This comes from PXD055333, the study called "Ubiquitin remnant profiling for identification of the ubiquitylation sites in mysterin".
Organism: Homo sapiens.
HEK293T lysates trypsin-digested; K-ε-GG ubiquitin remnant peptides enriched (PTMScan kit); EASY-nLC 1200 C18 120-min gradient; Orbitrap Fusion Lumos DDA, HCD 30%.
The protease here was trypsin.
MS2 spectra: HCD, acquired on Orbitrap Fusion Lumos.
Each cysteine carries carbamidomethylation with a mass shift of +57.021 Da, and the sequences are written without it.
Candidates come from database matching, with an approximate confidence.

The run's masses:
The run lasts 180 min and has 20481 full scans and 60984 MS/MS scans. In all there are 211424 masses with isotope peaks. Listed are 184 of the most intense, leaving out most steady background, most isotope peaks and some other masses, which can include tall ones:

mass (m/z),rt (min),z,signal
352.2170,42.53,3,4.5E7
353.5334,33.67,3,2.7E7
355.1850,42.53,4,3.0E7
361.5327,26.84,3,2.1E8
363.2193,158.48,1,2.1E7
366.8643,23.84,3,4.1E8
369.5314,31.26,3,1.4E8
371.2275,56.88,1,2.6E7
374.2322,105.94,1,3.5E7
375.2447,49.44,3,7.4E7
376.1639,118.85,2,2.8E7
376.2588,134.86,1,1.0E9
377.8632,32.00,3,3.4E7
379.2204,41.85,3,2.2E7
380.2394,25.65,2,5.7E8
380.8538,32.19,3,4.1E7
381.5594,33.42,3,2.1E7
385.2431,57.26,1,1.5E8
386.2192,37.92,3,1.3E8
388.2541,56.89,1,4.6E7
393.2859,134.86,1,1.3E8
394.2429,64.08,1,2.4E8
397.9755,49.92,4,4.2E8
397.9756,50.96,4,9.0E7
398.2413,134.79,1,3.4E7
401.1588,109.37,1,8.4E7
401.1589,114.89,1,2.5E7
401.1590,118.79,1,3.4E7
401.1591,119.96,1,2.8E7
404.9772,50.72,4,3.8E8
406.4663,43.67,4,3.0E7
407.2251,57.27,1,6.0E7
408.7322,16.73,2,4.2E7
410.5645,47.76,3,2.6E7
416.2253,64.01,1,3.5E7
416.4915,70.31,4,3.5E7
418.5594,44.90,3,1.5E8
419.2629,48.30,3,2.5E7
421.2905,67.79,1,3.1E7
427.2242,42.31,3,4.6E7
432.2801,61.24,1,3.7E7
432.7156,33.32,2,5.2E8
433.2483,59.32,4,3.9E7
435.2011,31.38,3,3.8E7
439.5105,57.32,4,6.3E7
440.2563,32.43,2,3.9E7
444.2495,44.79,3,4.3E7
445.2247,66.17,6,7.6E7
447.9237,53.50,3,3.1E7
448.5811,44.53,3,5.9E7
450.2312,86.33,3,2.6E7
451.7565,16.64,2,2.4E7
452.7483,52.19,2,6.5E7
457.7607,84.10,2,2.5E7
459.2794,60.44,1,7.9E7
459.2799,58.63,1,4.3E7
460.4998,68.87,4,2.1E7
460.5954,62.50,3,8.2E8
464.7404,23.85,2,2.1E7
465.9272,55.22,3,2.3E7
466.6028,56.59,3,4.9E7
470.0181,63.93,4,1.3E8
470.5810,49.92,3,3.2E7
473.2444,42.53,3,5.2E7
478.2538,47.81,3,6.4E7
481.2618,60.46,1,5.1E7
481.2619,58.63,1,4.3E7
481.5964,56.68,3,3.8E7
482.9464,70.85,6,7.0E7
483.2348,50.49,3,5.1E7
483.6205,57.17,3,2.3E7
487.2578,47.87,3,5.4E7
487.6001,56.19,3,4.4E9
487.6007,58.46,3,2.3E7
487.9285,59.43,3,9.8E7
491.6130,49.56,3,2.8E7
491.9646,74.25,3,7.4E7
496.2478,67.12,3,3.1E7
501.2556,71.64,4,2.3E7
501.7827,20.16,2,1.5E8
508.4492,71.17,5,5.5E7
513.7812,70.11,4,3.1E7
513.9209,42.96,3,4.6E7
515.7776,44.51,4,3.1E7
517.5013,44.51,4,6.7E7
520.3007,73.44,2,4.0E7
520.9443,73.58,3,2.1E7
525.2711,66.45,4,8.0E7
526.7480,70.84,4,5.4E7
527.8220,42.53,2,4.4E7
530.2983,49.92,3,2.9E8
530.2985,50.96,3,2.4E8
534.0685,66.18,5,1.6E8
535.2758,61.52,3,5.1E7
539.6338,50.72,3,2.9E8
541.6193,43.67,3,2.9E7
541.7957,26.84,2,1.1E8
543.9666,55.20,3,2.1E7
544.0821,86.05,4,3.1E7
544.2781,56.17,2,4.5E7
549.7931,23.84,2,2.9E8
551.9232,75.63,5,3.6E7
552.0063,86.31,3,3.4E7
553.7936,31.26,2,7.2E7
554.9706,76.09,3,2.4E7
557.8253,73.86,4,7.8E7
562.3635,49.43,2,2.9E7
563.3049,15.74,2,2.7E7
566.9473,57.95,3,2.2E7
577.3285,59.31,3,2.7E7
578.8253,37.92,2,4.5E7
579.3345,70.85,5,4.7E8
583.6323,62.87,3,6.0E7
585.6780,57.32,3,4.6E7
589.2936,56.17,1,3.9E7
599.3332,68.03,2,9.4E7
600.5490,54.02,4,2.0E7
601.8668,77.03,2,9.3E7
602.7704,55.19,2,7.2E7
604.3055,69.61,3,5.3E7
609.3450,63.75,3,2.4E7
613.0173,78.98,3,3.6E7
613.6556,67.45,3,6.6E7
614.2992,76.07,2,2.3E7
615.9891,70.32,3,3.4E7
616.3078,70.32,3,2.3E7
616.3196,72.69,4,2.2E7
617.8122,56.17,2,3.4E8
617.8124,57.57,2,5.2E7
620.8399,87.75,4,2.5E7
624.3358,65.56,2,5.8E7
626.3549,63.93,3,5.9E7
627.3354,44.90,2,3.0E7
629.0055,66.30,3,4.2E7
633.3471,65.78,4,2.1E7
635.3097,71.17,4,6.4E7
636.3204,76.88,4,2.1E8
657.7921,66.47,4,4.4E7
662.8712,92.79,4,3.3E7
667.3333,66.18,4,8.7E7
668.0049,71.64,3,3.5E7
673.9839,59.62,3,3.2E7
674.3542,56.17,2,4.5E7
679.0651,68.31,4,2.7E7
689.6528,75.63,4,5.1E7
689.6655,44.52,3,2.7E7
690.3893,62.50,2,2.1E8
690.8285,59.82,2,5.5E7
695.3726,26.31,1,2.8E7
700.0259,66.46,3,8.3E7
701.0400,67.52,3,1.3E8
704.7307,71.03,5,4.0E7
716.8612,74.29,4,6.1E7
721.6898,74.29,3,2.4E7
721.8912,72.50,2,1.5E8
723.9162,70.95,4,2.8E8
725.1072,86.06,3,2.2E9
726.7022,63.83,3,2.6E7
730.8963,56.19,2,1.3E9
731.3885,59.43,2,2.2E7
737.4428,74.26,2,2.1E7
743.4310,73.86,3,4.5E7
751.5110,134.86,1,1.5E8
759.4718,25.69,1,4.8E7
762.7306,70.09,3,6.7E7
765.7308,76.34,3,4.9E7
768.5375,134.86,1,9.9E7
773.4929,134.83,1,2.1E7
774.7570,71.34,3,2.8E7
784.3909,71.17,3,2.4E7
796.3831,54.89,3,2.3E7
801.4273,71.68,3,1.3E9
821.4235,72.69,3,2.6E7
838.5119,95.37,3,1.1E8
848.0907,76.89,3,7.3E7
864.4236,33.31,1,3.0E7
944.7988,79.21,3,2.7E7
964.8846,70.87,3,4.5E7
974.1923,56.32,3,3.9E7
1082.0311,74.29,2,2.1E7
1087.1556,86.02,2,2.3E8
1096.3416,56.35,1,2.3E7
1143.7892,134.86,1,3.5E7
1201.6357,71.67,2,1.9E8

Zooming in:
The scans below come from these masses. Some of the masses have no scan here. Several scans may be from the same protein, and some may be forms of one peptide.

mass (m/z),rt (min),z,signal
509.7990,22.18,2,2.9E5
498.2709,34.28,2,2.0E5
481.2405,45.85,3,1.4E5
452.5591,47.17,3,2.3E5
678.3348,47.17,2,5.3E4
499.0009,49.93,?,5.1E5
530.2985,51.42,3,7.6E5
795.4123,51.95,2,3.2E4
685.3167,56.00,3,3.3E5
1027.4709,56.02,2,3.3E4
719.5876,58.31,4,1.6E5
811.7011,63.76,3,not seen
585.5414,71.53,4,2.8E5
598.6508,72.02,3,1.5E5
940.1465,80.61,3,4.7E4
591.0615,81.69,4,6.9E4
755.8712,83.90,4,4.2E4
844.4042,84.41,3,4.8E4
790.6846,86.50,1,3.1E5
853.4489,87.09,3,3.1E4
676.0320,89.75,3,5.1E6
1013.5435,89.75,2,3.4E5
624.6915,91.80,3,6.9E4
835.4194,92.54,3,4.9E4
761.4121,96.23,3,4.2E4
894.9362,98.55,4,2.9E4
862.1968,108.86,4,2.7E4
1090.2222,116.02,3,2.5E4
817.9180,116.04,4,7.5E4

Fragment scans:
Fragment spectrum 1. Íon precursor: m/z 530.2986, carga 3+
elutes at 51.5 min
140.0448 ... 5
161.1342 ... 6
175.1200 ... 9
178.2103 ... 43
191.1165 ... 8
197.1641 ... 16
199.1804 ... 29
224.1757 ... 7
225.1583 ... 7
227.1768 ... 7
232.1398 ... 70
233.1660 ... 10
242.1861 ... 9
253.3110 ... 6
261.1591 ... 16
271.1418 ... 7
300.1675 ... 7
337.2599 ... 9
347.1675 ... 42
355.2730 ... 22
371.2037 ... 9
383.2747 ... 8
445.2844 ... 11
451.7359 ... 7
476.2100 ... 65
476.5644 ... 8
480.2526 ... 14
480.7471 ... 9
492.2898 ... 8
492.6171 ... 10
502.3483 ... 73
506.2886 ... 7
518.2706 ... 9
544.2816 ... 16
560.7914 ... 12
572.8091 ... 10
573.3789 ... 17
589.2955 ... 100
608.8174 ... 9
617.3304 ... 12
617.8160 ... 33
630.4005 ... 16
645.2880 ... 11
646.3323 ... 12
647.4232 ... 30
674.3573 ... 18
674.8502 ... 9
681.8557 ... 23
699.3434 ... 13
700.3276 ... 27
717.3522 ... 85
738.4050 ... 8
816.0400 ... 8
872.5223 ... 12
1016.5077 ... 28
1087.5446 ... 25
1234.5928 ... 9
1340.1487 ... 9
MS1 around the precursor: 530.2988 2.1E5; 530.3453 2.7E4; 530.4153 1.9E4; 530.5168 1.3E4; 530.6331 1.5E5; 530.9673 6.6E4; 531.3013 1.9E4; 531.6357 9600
ID: no reliable match

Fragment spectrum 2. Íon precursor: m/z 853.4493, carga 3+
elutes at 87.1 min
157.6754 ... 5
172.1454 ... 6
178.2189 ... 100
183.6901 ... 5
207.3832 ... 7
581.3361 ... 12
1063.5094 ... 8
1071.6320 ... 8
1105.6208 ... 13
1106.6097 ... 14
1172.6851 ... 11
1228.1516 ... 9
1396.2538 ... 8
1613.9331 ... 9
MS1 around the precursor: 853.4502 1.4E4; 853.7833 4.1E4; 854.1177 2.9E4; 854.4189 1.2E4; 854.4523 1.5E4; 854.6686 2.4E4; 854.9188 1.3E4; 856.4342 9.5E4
ID: MGCPELQIGEASITSLK[+114.0429]QAALVK
Match probability: 0.45
Competing matches: MGCPELQIGEASITSLKQAALVK[+114.0429], probability 0.15
These differ only in where the modification sits.
Source protein: Transmembrane protein 209 (TMEM209, Q96SK2), if the peptide is right
Matched peaks for the leading candidate: [(1105.6208, "y20++"), (1172.6851, "y10"), (1071.6320, "y9")]

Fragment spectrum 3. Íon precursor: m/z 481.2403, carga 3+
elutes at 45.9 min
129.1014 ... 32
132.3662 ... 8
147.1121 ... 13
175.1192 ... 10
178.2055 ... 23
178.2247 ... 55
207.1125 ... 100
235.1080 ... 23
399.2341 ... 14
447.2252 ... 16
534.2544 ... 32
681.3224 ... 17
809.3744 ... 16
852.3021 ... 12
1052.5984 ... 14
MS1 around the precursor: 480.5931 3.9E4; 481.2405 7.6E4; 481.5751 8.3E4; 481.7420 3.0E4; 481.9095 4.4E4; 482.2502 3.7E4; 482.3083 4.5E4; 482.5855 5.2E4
ID: SFVGK[+114.0429]QFSANDK
Match probability: 0.99
Source protein: Phosphoglucomutase-1 (PGM1, P36871)
Matched peaks: [(207.1125, "a2"), (129.1014, "y1-H2O"), (534.2544, "y5"), (235.1080, "b2"), (681.3224, "y6"), (809.3744, "y7"), (447.2252, "y4"), (399.2341, "int(VGK[+114.0429])"), (147.1121, "y1")]

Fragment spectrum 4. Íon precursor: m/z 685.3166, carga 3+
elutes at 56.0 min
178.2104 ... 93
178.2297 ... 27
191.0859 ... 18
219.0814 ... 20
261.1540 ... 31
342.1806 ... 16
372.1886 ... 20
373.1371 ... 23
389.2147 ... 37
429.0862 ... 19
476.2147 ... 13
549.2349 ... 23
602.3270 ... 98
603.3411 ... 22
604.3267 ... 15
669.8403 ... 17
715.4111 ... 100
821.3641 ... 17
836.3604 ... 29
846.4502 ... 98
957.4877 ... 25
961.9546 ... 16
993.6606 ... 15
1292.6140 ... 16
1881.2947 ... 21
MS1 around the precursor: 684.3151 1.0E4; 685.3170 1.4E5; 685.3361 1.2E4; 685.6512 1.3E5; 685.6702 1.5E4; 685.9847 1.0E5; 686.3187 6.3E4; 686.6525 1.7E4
ID: MSM[+15.9949]K[+114.0429]EVDEQMLNVQNK
Match probability: 0.95
Competing matches: M[+15.9949]SMK[+114.0429]EVDEQMLNVQNK, probability 0.05
These differ only in where the modification sits.
Source protein: Tubulin beta chain (TUBB, P07437) (or a close relative)
Matched peaks for the leading candidate: [(715.4111, "y6"), (602.3270, "y5"), (846.4502, "y7"), (389.2147, "y3"), (261.1540, "y2"), (836.3604, "b6"), (957.4877, "y8-NH3"), (373.1371, "int(DEQ)"), (372.1886, "y3-NH3"), (219.0814, "b2"), (191.0859, "a2"), (961.9546, "y15++"), (342.1806, "int(NVQ)")]

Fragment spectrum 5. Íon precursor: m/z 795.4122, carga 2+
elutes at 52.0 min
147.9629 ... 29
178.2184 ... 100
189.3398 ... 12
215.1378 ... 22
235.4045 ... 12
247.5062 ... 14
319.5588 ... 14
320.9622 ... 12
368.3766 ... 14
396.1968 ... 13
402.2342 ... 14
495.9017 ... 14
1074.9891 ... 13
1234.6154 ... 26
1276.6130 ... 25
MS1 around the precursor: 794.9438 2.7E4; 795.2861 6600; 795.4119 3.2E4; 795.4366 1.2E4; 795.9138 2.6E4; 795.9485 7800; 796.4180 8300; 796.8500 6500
ID: TLVWSEK[+114.0429]EQVEK
Match probability: 0.55
Competing matches: TLVWSEKEQVEK[+114.0429], probability 0.05
These differ only in where the modification sits.
Source protein: Leukotriene A-4 hydrolase (LTA4H, P09960), if the peptide is right
Matched peaks for the leading candidate: [(1276.6130, "y9"), (215.1378, "b2")]

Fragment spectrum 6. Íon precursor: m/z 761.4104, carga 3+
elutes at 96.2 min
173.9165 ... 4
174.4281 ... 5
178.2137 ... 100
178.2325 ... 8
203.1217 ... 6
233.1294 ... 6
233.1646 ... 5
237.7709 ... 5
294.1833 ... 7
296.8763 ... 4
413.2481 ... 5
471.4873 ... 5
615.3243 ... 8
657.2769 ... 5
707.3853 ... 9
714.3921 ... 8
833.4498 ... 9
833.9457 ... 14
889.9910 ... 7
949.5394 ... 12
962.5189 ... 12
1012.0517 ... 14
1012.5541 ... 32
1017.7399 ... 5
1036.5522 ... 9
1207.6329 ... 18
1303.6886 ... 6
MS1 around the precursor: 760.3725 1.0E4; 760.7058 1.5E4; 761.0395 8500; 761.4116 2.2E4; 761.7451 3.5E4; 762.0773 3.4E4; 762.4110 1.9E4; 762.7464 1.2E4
ID: GLK[+114.0429]MAVTFIGNSTAIQELFK
Match probability: 0.90
Source protein: Tubulin beta chain (TUBB, P07437)
Matched peaks: [(1207.6329, "y11"), (962.5189, "b8"), (949.5394, "y8"), (1036.5522, "y9"), (615.3243, "b5"), (714.3921, "b6"), (294.1833, "y2"), (1303.6886, "y12-NH3"), (413.2481, "b3")]

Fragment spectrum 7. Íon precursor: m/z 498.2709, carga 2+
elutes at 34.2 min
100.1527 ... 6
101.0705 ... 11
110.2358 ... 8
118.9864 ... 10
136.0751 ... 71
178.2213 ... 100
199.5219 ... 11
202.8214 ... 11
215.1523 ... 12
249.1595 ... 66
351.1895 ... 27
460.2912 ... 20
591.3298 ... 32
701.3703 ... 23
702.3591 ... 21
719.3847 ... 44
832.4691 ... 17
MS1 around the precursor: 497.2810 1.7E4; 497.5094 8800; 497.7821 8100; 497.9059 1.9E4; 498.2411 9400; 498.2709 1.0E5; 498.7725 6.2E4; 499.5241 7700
ID: YLQMKAK[+114.0429]
Match probability: 0.55
Competing matches: YLQMK[+114.0429]AK, probability 0.45
These differ only in where the modification sits.
Source protein: Cytosolic acyl coenzyme A thioester hydrolase (ACOT7, O00154)
Matched peaks for the leading candidate: [(136.0751, "imm(Y)"), (249.1595, "a2"), (719.3847, "y5"), (591.3298, "y4"), (702.3591, "y5-NH3"), (460.2912, "y3"), (832.4691, "y6"), (101.0705, "imm(Q)")]

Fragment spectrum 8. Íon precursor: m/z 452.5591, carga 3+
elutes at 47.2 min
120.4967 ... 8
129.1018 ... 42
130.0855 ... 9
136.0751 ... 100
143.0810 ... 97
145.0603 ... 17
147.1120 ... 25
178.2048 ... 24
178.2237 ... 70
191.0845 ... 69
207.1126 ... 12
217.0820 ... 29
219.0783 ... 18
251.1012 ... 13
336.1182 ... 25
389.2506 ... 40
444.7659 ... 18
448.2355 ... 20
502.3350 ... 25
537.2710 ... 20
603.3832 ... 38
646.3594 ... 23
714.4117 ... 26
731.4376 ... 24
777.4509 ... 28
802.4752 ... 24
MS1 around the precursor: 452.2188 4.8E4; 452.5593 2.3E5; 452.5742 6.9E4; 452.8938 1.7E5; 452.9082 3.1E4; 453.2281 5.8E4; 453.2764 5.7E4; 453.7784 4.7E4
ID: SMGDYAQTLK[+114.0429]K
Match probability: 0.99
Source protein: Transmembrane protein 209 (TMEM209, Q96SK2)
Matched peaks: [(136.0751, "imm(Y)"), (191.0845, "a2"), (129.1018, "y1-H2O"), (389.2506, "y2"), (603.3832, "y4"), (714.4117, "y5-NH3"), (147.1120, "y1"), (336.1182, "int(GDY)"), (502.3350, "y3"), (731.4376, "y5"), (802.4752, "y6"), (219.0783, "b2"), (130.0855, "y1-NH3")]

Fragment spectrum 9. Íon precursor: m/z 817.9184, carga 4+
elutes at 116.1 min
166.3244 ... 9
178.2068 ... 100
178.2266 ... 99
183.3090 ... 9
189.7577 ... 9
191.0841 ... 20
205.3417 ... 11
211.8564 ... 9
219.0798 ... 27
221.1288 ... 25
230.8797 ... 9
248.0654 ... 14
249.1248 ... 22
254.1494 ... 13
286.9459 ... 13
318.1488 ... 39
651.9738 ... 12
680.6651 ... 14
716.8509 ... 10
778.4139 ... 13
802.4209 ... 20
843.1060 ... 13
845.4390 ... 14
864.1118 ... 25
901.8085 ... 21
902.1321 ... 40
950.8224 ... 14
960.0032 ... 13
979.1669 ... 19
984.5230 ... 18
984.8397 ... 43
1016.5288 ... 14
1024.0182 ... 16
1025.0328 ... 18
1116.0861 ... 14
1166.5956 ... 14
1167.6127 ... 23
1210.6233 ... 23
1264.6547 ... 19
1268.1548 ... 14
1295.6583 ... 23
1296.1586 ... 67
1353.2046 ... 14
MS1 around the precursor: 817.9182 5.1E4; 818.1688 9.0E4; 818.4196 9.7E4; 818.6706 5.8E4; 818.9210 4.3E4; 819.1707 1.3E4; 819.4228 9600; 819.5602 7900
ID: M[+15.9949]AVTFIGNSTAIQELFKRISEQFTAM[+15.9949]FR
Match probability: 0.90
Source protein: Tubulin beta chain (TUBB, P07437)
Matched peaks: [(1296.1586, "y22++ iso1"), (318.1488, "b3"), (219.0798, "b2"), (864.1118, "y22+++"), (1295.6583, "y22++"), (901.8085, "y23+++"), (191.0841, "a2"), (984.5230, "y25+++"), (1024.0182, "y16++"), (1116.0861, "y18++"), (1166.5956, "y19++"), (950.8224, "y24+++"), (960.0032, "y15++"), (254.1494, "b3-CH4SO")]

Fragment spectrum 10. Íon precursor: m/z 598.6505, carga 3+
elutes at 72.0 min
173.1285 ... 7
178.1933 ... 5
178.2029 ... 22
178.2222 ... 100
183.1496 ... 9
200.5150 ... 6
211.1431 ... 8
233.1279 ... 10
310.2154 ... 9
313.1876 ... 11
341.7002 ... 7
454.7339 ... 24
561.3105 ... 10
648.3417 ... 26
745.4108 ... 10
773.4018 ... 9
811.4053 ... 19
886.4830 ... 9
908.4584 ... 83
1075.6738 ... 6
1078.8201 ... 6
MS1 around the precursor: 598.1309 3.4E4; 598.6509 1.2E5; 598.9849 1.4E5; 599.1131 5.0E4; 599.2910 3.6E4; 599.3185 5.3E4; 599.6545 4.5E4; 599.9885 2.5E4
ID: PLVVFCGLPYSGK[+114.0429]SR
Match probability: 0.99
Source protein: Protein KTI12 homolog (KTI12, Q96EK9)
Matched peaks: [(908.4584, "y7"), (648.3417, "y5"), (454.7339, "y7++"), (811.4053, "y6"), (561.3105, "y4"), (745.4108, "a7"), (310.2154, "b3"), (183.1496, "a2"), (773.4018, "b7"), (886.4830, "b8"), (211.1431, "b2")]

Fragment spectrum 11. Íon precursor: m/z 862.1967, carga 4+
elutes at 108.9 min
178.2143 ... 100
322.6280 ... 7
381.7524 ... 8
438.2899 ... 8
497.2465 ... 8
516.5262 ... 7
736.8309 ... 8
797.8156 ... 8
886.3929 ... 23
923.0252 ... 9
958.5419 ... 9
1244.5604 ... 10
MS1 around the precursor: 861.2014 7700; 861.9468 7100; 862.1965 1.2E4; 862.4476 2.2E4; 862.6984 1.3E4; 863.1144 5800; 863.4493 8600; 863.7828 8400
ID: KLLDFLLQPPHLQAMVAWVTQEPPDSGEER picked at isotope +1
Match probability: 0.60
Source protein: Serine/threonine-protein phosphatase 6 regulatory subunit 1 (PPP6R1, Q9UPN7), if the peptide is right
Matched peaks: [(886.3929, "y8"), (1244.5604, "y11"), (923.0252, "b16++"), (958.5419, "b17++")]

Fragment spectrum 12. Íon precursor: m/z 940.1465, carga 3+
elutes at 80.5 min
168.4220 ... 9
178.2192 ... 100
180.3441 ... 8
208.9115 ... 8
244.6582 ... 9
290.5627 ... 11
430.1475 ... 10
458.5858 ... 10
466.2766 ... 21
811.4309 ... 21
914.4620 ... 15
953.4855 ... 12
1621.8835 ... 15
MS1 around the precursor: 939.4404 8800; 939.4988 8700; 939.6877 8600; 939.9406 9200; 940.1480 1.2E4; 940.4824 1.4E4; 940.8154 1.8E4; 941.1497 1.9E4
ID: VPFLEVNDPGEPSGLETLK[+114.0429]DTPPPR
Match probability: 0.60
Source protein: Sulfotransferase 1A3 (SULT1A3, P0DMM9), if the peptide is right
Matched peaks: [(811.4309, "y14++"), (466.2766, "y4"), (1621.8835, "y14"), (914.4620, "b8")]

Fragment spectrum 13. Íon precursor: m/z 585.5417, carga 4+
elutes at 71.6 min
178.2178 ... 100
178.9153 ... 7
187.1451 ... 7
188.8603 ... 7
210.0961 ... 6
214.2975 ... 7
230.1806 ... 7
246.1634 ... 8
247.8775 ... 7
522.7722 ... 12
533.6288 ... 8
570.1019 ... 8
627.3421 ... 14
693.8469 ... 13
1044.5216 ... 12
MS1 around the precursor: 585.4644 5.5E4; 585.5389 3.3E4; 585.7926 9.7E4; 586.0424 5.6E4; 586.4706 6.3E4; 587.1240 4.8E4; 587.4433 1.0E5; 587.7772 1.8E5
ID: K[+114.0429]IAAEYYDNLPHYNSWIK
Match probability: 0.60
Source protein: Sphingolipid delta(4)-desaturase DES1 (DEGS1, O15121), if the peptide is right
Matched peaks: [(627.3421, "b5"), (693.8469, "y11++"), (1044.5216, "y8"), (522.7722, "y8++")]

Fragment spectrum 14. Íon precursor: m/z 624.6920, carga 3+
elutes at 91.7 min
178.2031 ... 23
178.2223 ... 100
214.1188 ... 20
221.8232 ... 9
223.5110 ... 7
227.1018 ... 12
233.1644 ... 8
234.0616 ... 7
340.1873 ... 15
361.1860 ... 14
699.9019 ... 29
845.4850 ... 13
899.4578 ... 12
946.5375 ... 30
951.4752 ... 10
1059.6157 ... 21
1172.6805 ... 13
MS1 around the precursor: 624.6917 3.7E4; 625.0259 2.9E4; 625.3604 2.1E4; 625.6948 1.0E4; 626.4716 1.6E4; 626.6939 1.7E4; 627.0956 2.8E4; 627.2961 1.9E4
ID: VNFLPEIITLSK[+114.0429]EVR
Match probability: 0.99
Source protein: Cytoplasmic dynein 1 heavy chain 1 (DYNC1H1, Q14204)
Matched peaks: [(946.5375, "y7"), (699.9019, "y11++"), (1059.6157, "y8"), (214.1188, "b2"), (340.1873, "int(LPE)"), (361.1860, "b3"), (845.4850, "y6"), (227.1018, "int(PE)")]

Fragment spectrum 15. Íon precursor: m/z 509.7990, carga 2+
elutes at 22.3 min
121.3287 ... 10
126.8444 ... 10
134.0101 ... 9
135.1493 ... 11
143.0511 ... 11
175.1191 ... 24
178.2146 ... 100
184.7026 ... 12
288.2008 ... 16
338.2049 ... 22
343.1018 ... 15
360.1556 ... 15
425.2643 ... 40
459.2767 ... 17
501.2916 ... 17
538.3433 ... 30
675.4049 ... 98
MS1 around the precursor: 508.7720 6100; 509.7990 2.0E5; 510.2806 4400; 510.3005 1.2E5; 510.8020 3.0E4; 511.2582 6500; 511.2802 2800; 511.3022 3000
ID: TK[+114.0429]HLHLR
Match probability: 0.99
Source protein: Leukotriene A-4 hydrolase (LTA4H, P09960)
Matched peaks: [(675.4049, "y5"), (425.2643, "y3"), (538.3433, "y4"), (175.1191, "y1"), (338.2049, "y5++"), (459.2767, "y6++"), (501.2916, "precursor-NH3++"), (288.2008, "y2")]

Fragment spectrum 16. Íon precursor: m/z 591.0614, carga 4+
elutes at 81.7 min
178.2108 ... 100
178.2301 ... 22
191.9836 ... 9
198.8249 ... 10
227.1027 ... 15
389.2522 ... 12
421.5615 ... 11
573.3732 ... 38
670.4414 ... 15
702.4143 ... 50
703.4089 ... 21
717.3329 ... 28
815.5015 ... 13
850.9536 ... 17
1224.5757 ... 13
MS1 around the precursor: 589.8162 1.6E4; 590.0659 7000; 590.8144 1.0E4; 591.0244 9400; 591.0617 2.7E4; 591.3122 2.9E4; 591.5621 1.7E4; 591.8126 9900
ID: SAK[+114.0429]HGSGAFYSPELLEALTLR
Match probability: 0.90
Source protein: Protein KTI12 homolog (KTI12, Q96EK9)
Matched peaks: [(702.4143, "y6"), (573.3732, "y5"), (717.3329, "b13++"), (815.5015, "y7"), (389.2522, "y3")]

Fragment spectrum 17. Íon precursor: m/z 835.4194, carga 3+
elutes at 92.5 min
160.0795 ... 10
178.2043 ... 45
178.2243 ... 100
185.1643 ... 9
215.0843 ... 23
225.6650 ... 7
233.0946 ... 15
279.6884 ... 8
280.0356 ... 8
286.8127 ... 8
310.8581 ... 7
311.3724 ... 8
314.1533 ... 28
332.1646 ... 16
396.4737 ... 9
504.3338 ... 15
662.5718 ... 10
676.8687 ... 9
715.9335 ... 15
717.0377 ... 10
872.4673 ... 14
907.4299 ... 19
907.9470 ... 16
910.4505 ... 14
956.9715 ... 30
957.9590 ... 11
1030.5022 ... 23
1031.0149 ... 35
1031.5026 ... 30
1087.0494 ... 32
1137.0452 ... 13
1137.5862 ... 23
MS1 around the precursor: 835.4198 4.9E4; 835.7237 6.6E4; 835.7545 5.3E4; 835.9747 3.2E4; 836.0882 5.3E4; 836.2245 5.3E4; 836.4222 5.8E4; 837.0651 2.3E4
ID: MTVLFVYNGPHMLEPNTWNLK
Match probability: 0.90
Source protein: Structural maintenance of chromosomes protein 5 (SMC5, Q8IY18)
Matched peaks: [(1087.0494, "y18++"), (956.9715, "y16++"), (314.1533, "b3-H2O"), (1030.5022, "y17++"), (215.0843, "b2-H2O"), (907.4299, "y15++"), (332.1646, "b3"), (233.0946, "b2"), (872.4673, "y7")]

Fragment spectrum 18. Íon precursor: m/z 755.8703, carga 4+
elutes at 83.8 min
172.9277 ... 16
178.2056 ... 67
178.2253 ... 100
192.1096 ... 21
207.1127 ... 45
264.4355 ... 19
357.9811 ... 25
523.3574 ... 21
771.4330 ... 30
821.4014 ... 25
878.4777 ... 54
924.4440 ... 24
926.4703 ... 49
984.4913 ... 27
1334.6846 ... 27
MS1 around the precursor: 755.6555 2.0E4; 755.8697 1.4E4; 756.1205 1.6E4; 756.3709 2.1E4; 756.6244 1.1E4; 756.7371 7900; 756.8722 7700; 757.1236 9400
ID: AYGEVYAAVMNPINEYK[+114.0429]DPENILHR
Match probability: 0.60
Source protein: Conserved oligomeric Golgi complex subunit 6 (COG6, Q9Y2V7), if the peptide is right
Matched peaks: [(878.4777, "y7"), (926.4703, "y14++"), (207.1127, "a2"), (821.4014, "y12++"), (924.4440, "b9")]

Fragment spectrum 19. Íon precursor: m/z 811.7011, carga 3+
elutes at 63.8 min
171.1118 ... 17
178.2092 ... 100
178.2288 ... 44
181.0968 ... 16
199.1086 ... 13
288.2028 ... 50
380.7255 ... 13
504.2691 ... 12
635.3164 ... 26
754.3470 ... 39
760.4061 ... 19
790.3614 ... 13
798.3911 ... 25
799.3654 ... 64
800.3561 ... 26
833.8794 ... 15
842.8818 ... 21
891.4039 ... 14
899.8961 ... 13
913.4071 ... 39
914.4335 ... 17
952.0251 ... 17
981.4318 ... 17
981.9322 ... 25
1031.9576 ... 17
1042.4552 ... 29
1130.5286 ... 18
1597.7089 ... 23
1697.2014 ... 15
ID: SSPTVYNSPTDK[+114.0429]EDYMTDLR
Match probability: 0.90
Source protein: Transmembrane protein 209 (TMEM209, Q96SK2)
Matched peaks: [(799.3654, "y12++"), (288.2028, "y2"), (913.4071, "y7"), (1042.4552, "y8"), (635.3164, "y5"), (981.9322, "y15++ iso1"), (798.3911, "y6"), (1597.7089, "y12"), (842.8818, "y13++"), (171.1118, "int(PT-CO)"), (981.4318, "y15++"), (181.0968, "int(PT-H2O)"), (833.8794, "y13-H2O++"), (199.1086, "int(PT)"), (899.8961, "b15++"), (790.3614, "y12-H2O++"), (504.2691, "y4")]

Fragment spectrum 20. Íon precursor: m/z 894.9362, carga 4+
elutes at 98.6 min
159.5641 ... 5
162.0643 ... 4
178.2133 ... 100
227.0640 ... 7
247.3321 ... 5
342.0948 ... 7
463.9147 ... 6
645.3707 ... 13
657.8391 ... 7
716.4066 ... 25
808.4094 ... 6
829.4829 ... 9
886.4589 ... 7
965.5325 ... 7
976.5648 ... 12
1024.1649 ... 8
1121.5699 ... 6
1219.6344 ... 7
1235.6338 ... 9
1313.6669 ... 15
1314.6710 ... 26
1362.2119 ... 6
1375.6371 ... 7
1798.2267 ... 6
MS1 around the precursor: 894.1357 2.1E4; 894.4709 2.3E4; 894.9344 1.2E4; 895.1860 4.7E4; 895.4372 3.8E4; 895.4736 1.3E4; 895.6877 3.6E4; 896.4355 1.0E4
ID: EDDLNSFNATDLK[+114.0429]DLSSHQLNEFLAQTLQR
Match probability: 0.90
Source protein: Leukotriene A-4 hydrolase (LTA4H, P09960)
Matched peaks: [(716.4066, "y6"), (645.3707, "y5"), (976.5648, "y8"), (829.4829, "y7"), (1235.6338, "y20++"), (342.0948, "b3-H2O"), (227.0640, "b2-H2O"), (1219.6344, "y10"), (886.4589, "y15++"), (1121.5699, "y18++")]

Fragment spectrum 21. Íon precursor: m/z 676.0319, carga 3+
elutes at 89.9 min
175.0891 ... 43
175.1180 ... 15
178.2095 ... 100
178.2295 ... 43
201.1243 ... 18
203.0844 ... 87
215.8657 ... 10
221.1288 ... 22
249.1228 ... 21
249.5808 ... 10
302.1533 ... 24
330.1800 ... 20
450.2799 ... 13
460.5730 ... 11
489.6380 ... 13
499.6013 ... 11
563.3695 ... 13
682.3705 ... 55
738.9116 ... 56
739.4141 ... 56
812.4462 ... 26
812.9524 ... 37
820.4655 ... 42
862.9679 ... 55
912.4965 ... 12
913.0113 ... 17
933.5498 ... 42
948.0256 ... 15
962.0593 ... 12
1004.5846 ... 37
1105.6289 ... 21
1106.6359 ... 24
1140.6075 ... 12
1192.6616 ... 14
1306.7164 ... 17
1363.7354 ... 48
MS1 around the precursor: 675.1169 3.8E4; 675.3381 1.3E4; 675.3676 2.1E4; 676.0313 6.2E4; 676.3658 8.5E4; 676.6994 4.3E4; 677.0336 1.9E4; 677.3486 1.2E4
ID: MAVTFIGNSTAIQELFKR
Match probability: 0.99
Source protein: Tubulin beta chain (TUBB, P07437)
Matched peaks: [(203.0844, "b2"), (739.4141, "y13++ iso1"), (738.9116, "y13++"), (682.3705, "y12++"), (862.9679, "y15++"), (1363.7354, "y12"), (175.0891, "a2"), (933.5498, "y7"), (820.4655, "y6"), (1004.5846, "y8"), (812.9524, "y14++ iso1"), (812.4462, "y14++"), (1106.6359, "y9 iso1"), (302.1533, "b3"), (221.1288, "int(TF-CO)"), (249.1228, "int(TF)"), (1105.6289, "y9"), (201.1243, "int(VT)"), (1306.7164, "y11"), (948.0256, "y17++"), (175.1180, "y1"), (1192.6616, "y10"), (563.3695, "y4"), (450.2799, "y3"), (912.4965, "y16++")]

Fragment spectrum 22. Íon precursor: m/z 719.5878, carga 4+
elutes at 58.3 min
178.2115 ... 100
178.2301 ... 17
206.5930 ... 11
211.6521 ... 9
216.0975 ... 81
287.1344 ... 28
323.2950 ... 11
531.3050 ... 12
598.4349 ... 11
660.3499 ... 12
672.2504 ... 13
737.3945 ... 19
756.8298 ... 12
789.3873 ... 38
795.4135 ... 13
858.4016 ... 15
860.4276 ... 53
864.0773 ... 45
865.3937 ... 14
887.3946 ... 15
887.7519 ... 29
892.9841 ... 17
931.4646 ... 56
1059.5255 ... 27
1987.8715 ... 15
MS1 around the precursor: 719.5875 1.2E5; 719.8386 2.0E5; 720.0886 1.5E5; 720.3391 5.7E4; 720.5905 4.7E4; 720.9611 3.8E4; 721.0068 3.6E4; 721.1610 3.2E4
ID: SQAPCANK[+114.0429]DEADLSSKQAAEEVWAR
Match probability: 0.50
Competing matches: SQAPCANKDEADLSSK[+114.0429]QAAEEVWAR, probability 0.40
These differ only in where the modification sits.
Source protein: Transmembrane protein 209 (TMEM209, Q96SK2)
Matched peaks for the leading candidate: [(216.0975, "b2"), (931.4646, "y8"), (860.4276, "y7"), (789.3873, "y6"), (287.1344, "b3"), (1059.5255, "y9"), (795.4135, "y14++"), (531.3050, "y4"), (660.3499, "y5")]

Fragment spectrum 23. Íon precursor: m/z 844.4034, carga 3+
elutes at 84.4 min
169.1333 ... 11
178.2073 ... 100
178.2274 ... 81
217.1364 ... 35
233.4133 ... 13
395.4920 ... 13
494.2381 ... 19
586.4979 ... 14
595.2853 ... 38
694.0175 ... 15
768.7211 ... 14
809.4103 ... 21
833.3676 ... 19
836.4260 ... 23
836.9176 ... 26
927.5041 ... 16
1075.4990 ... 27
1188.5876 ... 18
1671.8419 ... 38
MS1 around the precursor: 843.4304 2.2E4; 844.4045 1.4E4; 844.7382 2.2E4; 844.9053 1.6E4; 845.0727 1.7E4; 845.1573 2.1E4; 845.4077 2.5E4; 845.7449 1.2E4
ID: LMEEDELPSWIIK[+114.0429]DDAEVER
Match probability: 0.60
Source protein: SWI/SNF-related matrix-associated actin-dependent regulator of chromatin subfamily A member 4 (SMARCA4, P51532) (or a close relative), if the peptide is right
Matched peaks: [(1671.8419, "y13"), (217.1364, "a2"), (1075.4990, "y8"), (836.4260, "y13++"), (833.3676, "y7"), (1188.5876, "y9")]

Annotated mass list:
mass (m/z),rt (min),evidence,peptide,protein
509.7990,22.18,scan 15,TK[+114.0429]HLHLR,LTA4H
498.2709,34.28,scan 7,YLQMKAK[+114.0429] (site uncertain),ACOT7
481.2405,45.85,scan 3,SFVGK[+114.0429]QFSANDK,PGM1
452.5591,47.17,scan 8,SMGDYAQTLK[+114.0429]K,TMEM209
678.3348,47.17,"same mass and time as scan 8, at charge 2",SMGDYAQTLK[+114.0429]K,TMEM209
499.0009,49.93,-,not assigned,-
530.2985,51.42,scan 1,not assigned,-
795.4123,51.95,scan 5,TLVWSEK[+114.0429]EQVEK (uncertain),"LTA4H, if the peptide is right"
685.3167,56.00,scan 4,MSM[+15.9949]K[+114.0429]EVDEQMLNVQNK (site uncertain),TUBB (or a close relative)
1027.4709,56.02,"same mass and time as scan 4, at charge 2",MSM[+15.9949]K[+114.0429]EVDEQMLNVQNK (site uncertain),TUBB (or a close relative)
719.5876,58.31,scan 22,SQAPCANK[+114.0429]DEADLSSKQAAEEVWAR (site uncertain),TMEM209
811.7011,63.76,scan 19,SSPTVYNSPTDK[+114.0429]EDYMTDLR,TMEM209
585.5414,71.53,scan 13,K[+114.0429]IAAEYYDNLPHYNSWIK (uncertain),"DEGS1, if the peptide is right"
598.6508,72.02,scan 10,PLVVFCGLPYSGK[+114.0429]SR,KTI12
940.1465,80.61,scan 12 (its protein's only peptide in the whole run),VPFLEVNDPGEPSGLETLK[+114.0429]DTPPPR (uncertain),"SULT1A3, if the peptide is right (rests on one peptide)"
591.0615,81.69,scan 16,SAK[+114.0429]HGSGAFYSPELLEALTLR,KTI12
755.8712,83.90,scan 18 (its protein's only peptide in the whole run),AYGEVYAAVMNPINEYK[+114.0429]DPENILHR (uncertain),"COG6, if the peptide is right (rests on one peptide)"
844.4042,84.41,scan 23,LMEEDELPSWIIK[+114.0429]DDAEVER (uncertain),"SMARCA4 (or a close relative), if the peptide is right"
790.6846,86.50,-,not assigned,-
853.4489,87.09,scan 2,MGCPELQIGEASITSLK[+114.0429]QAALVK (only a guess),"TMEM209, if the peptide is right"
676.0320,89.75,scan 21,MAVTFIGNSTAIQELFKR,TUBB
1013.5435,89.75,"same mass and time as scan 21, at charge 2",MAVTFIGNSTAIQELFKR,TUBB
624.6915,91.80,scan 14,VNFLPEIITLSK[+114.0429]EVR,DYNC1H1
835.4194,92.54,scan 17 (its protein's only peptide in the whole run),MTVLFVYNGPHMLEPNTWNLK,SMC5 (rests on one peptide)
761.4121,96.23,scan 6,GLK[+114.0429]MAVTFIGNSTAIQELFK,TUBB
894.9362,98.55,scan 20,EDDLNSFNATDLK[+114.0429]DLSSHQLNEFLAQTLQR,LTA4H
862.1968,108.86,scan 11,KLLDFLLQPPHLQAMVAWVTQEPPDSGEER picked at isotope +1 (uncertain),"PPP6R1, if the peptide is right"
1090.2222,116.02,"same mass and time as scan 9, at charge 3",M[+15.9949]AVTFIGNSTAIQELFKRISEQFTAM[+15.9949]FR,TUBB
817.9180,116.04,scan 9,M[+15.9949]AVTFIGNSTAIQELFKRISEQFTAM[+15.9949]FR,TUBB

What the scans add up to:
- Scans 4, 6, 9 and 21: 4 peptides of Tubulin beta chain (TUBB, P07437). These scans cover residues 321-336 and 360-390 of its 444 residues. 1 of the peptides could also come from a close relative.
- Scans 8, 19 and 22: 3 peptides of Transmembrane protein 209 (TMEM209, Q96SK2). These scans cover residues 221-240, 278-288 and 297-321 of its 561 residues. Scan 2 may belong here too.
- Scans 10 and 16: 2 peptides of Protein KTI12 homolog (KTI12, Q96EK9). These scans cover residues 2-16 and 195-215 of its 354 residues.
- Scans 15 and 20: 2 peptides of Leukotriene A-4 hydrolase (LTA4H, P09960). These scans cover residues 19-25 and 481-510 of its 611 residues. Scan 5 may belong here too.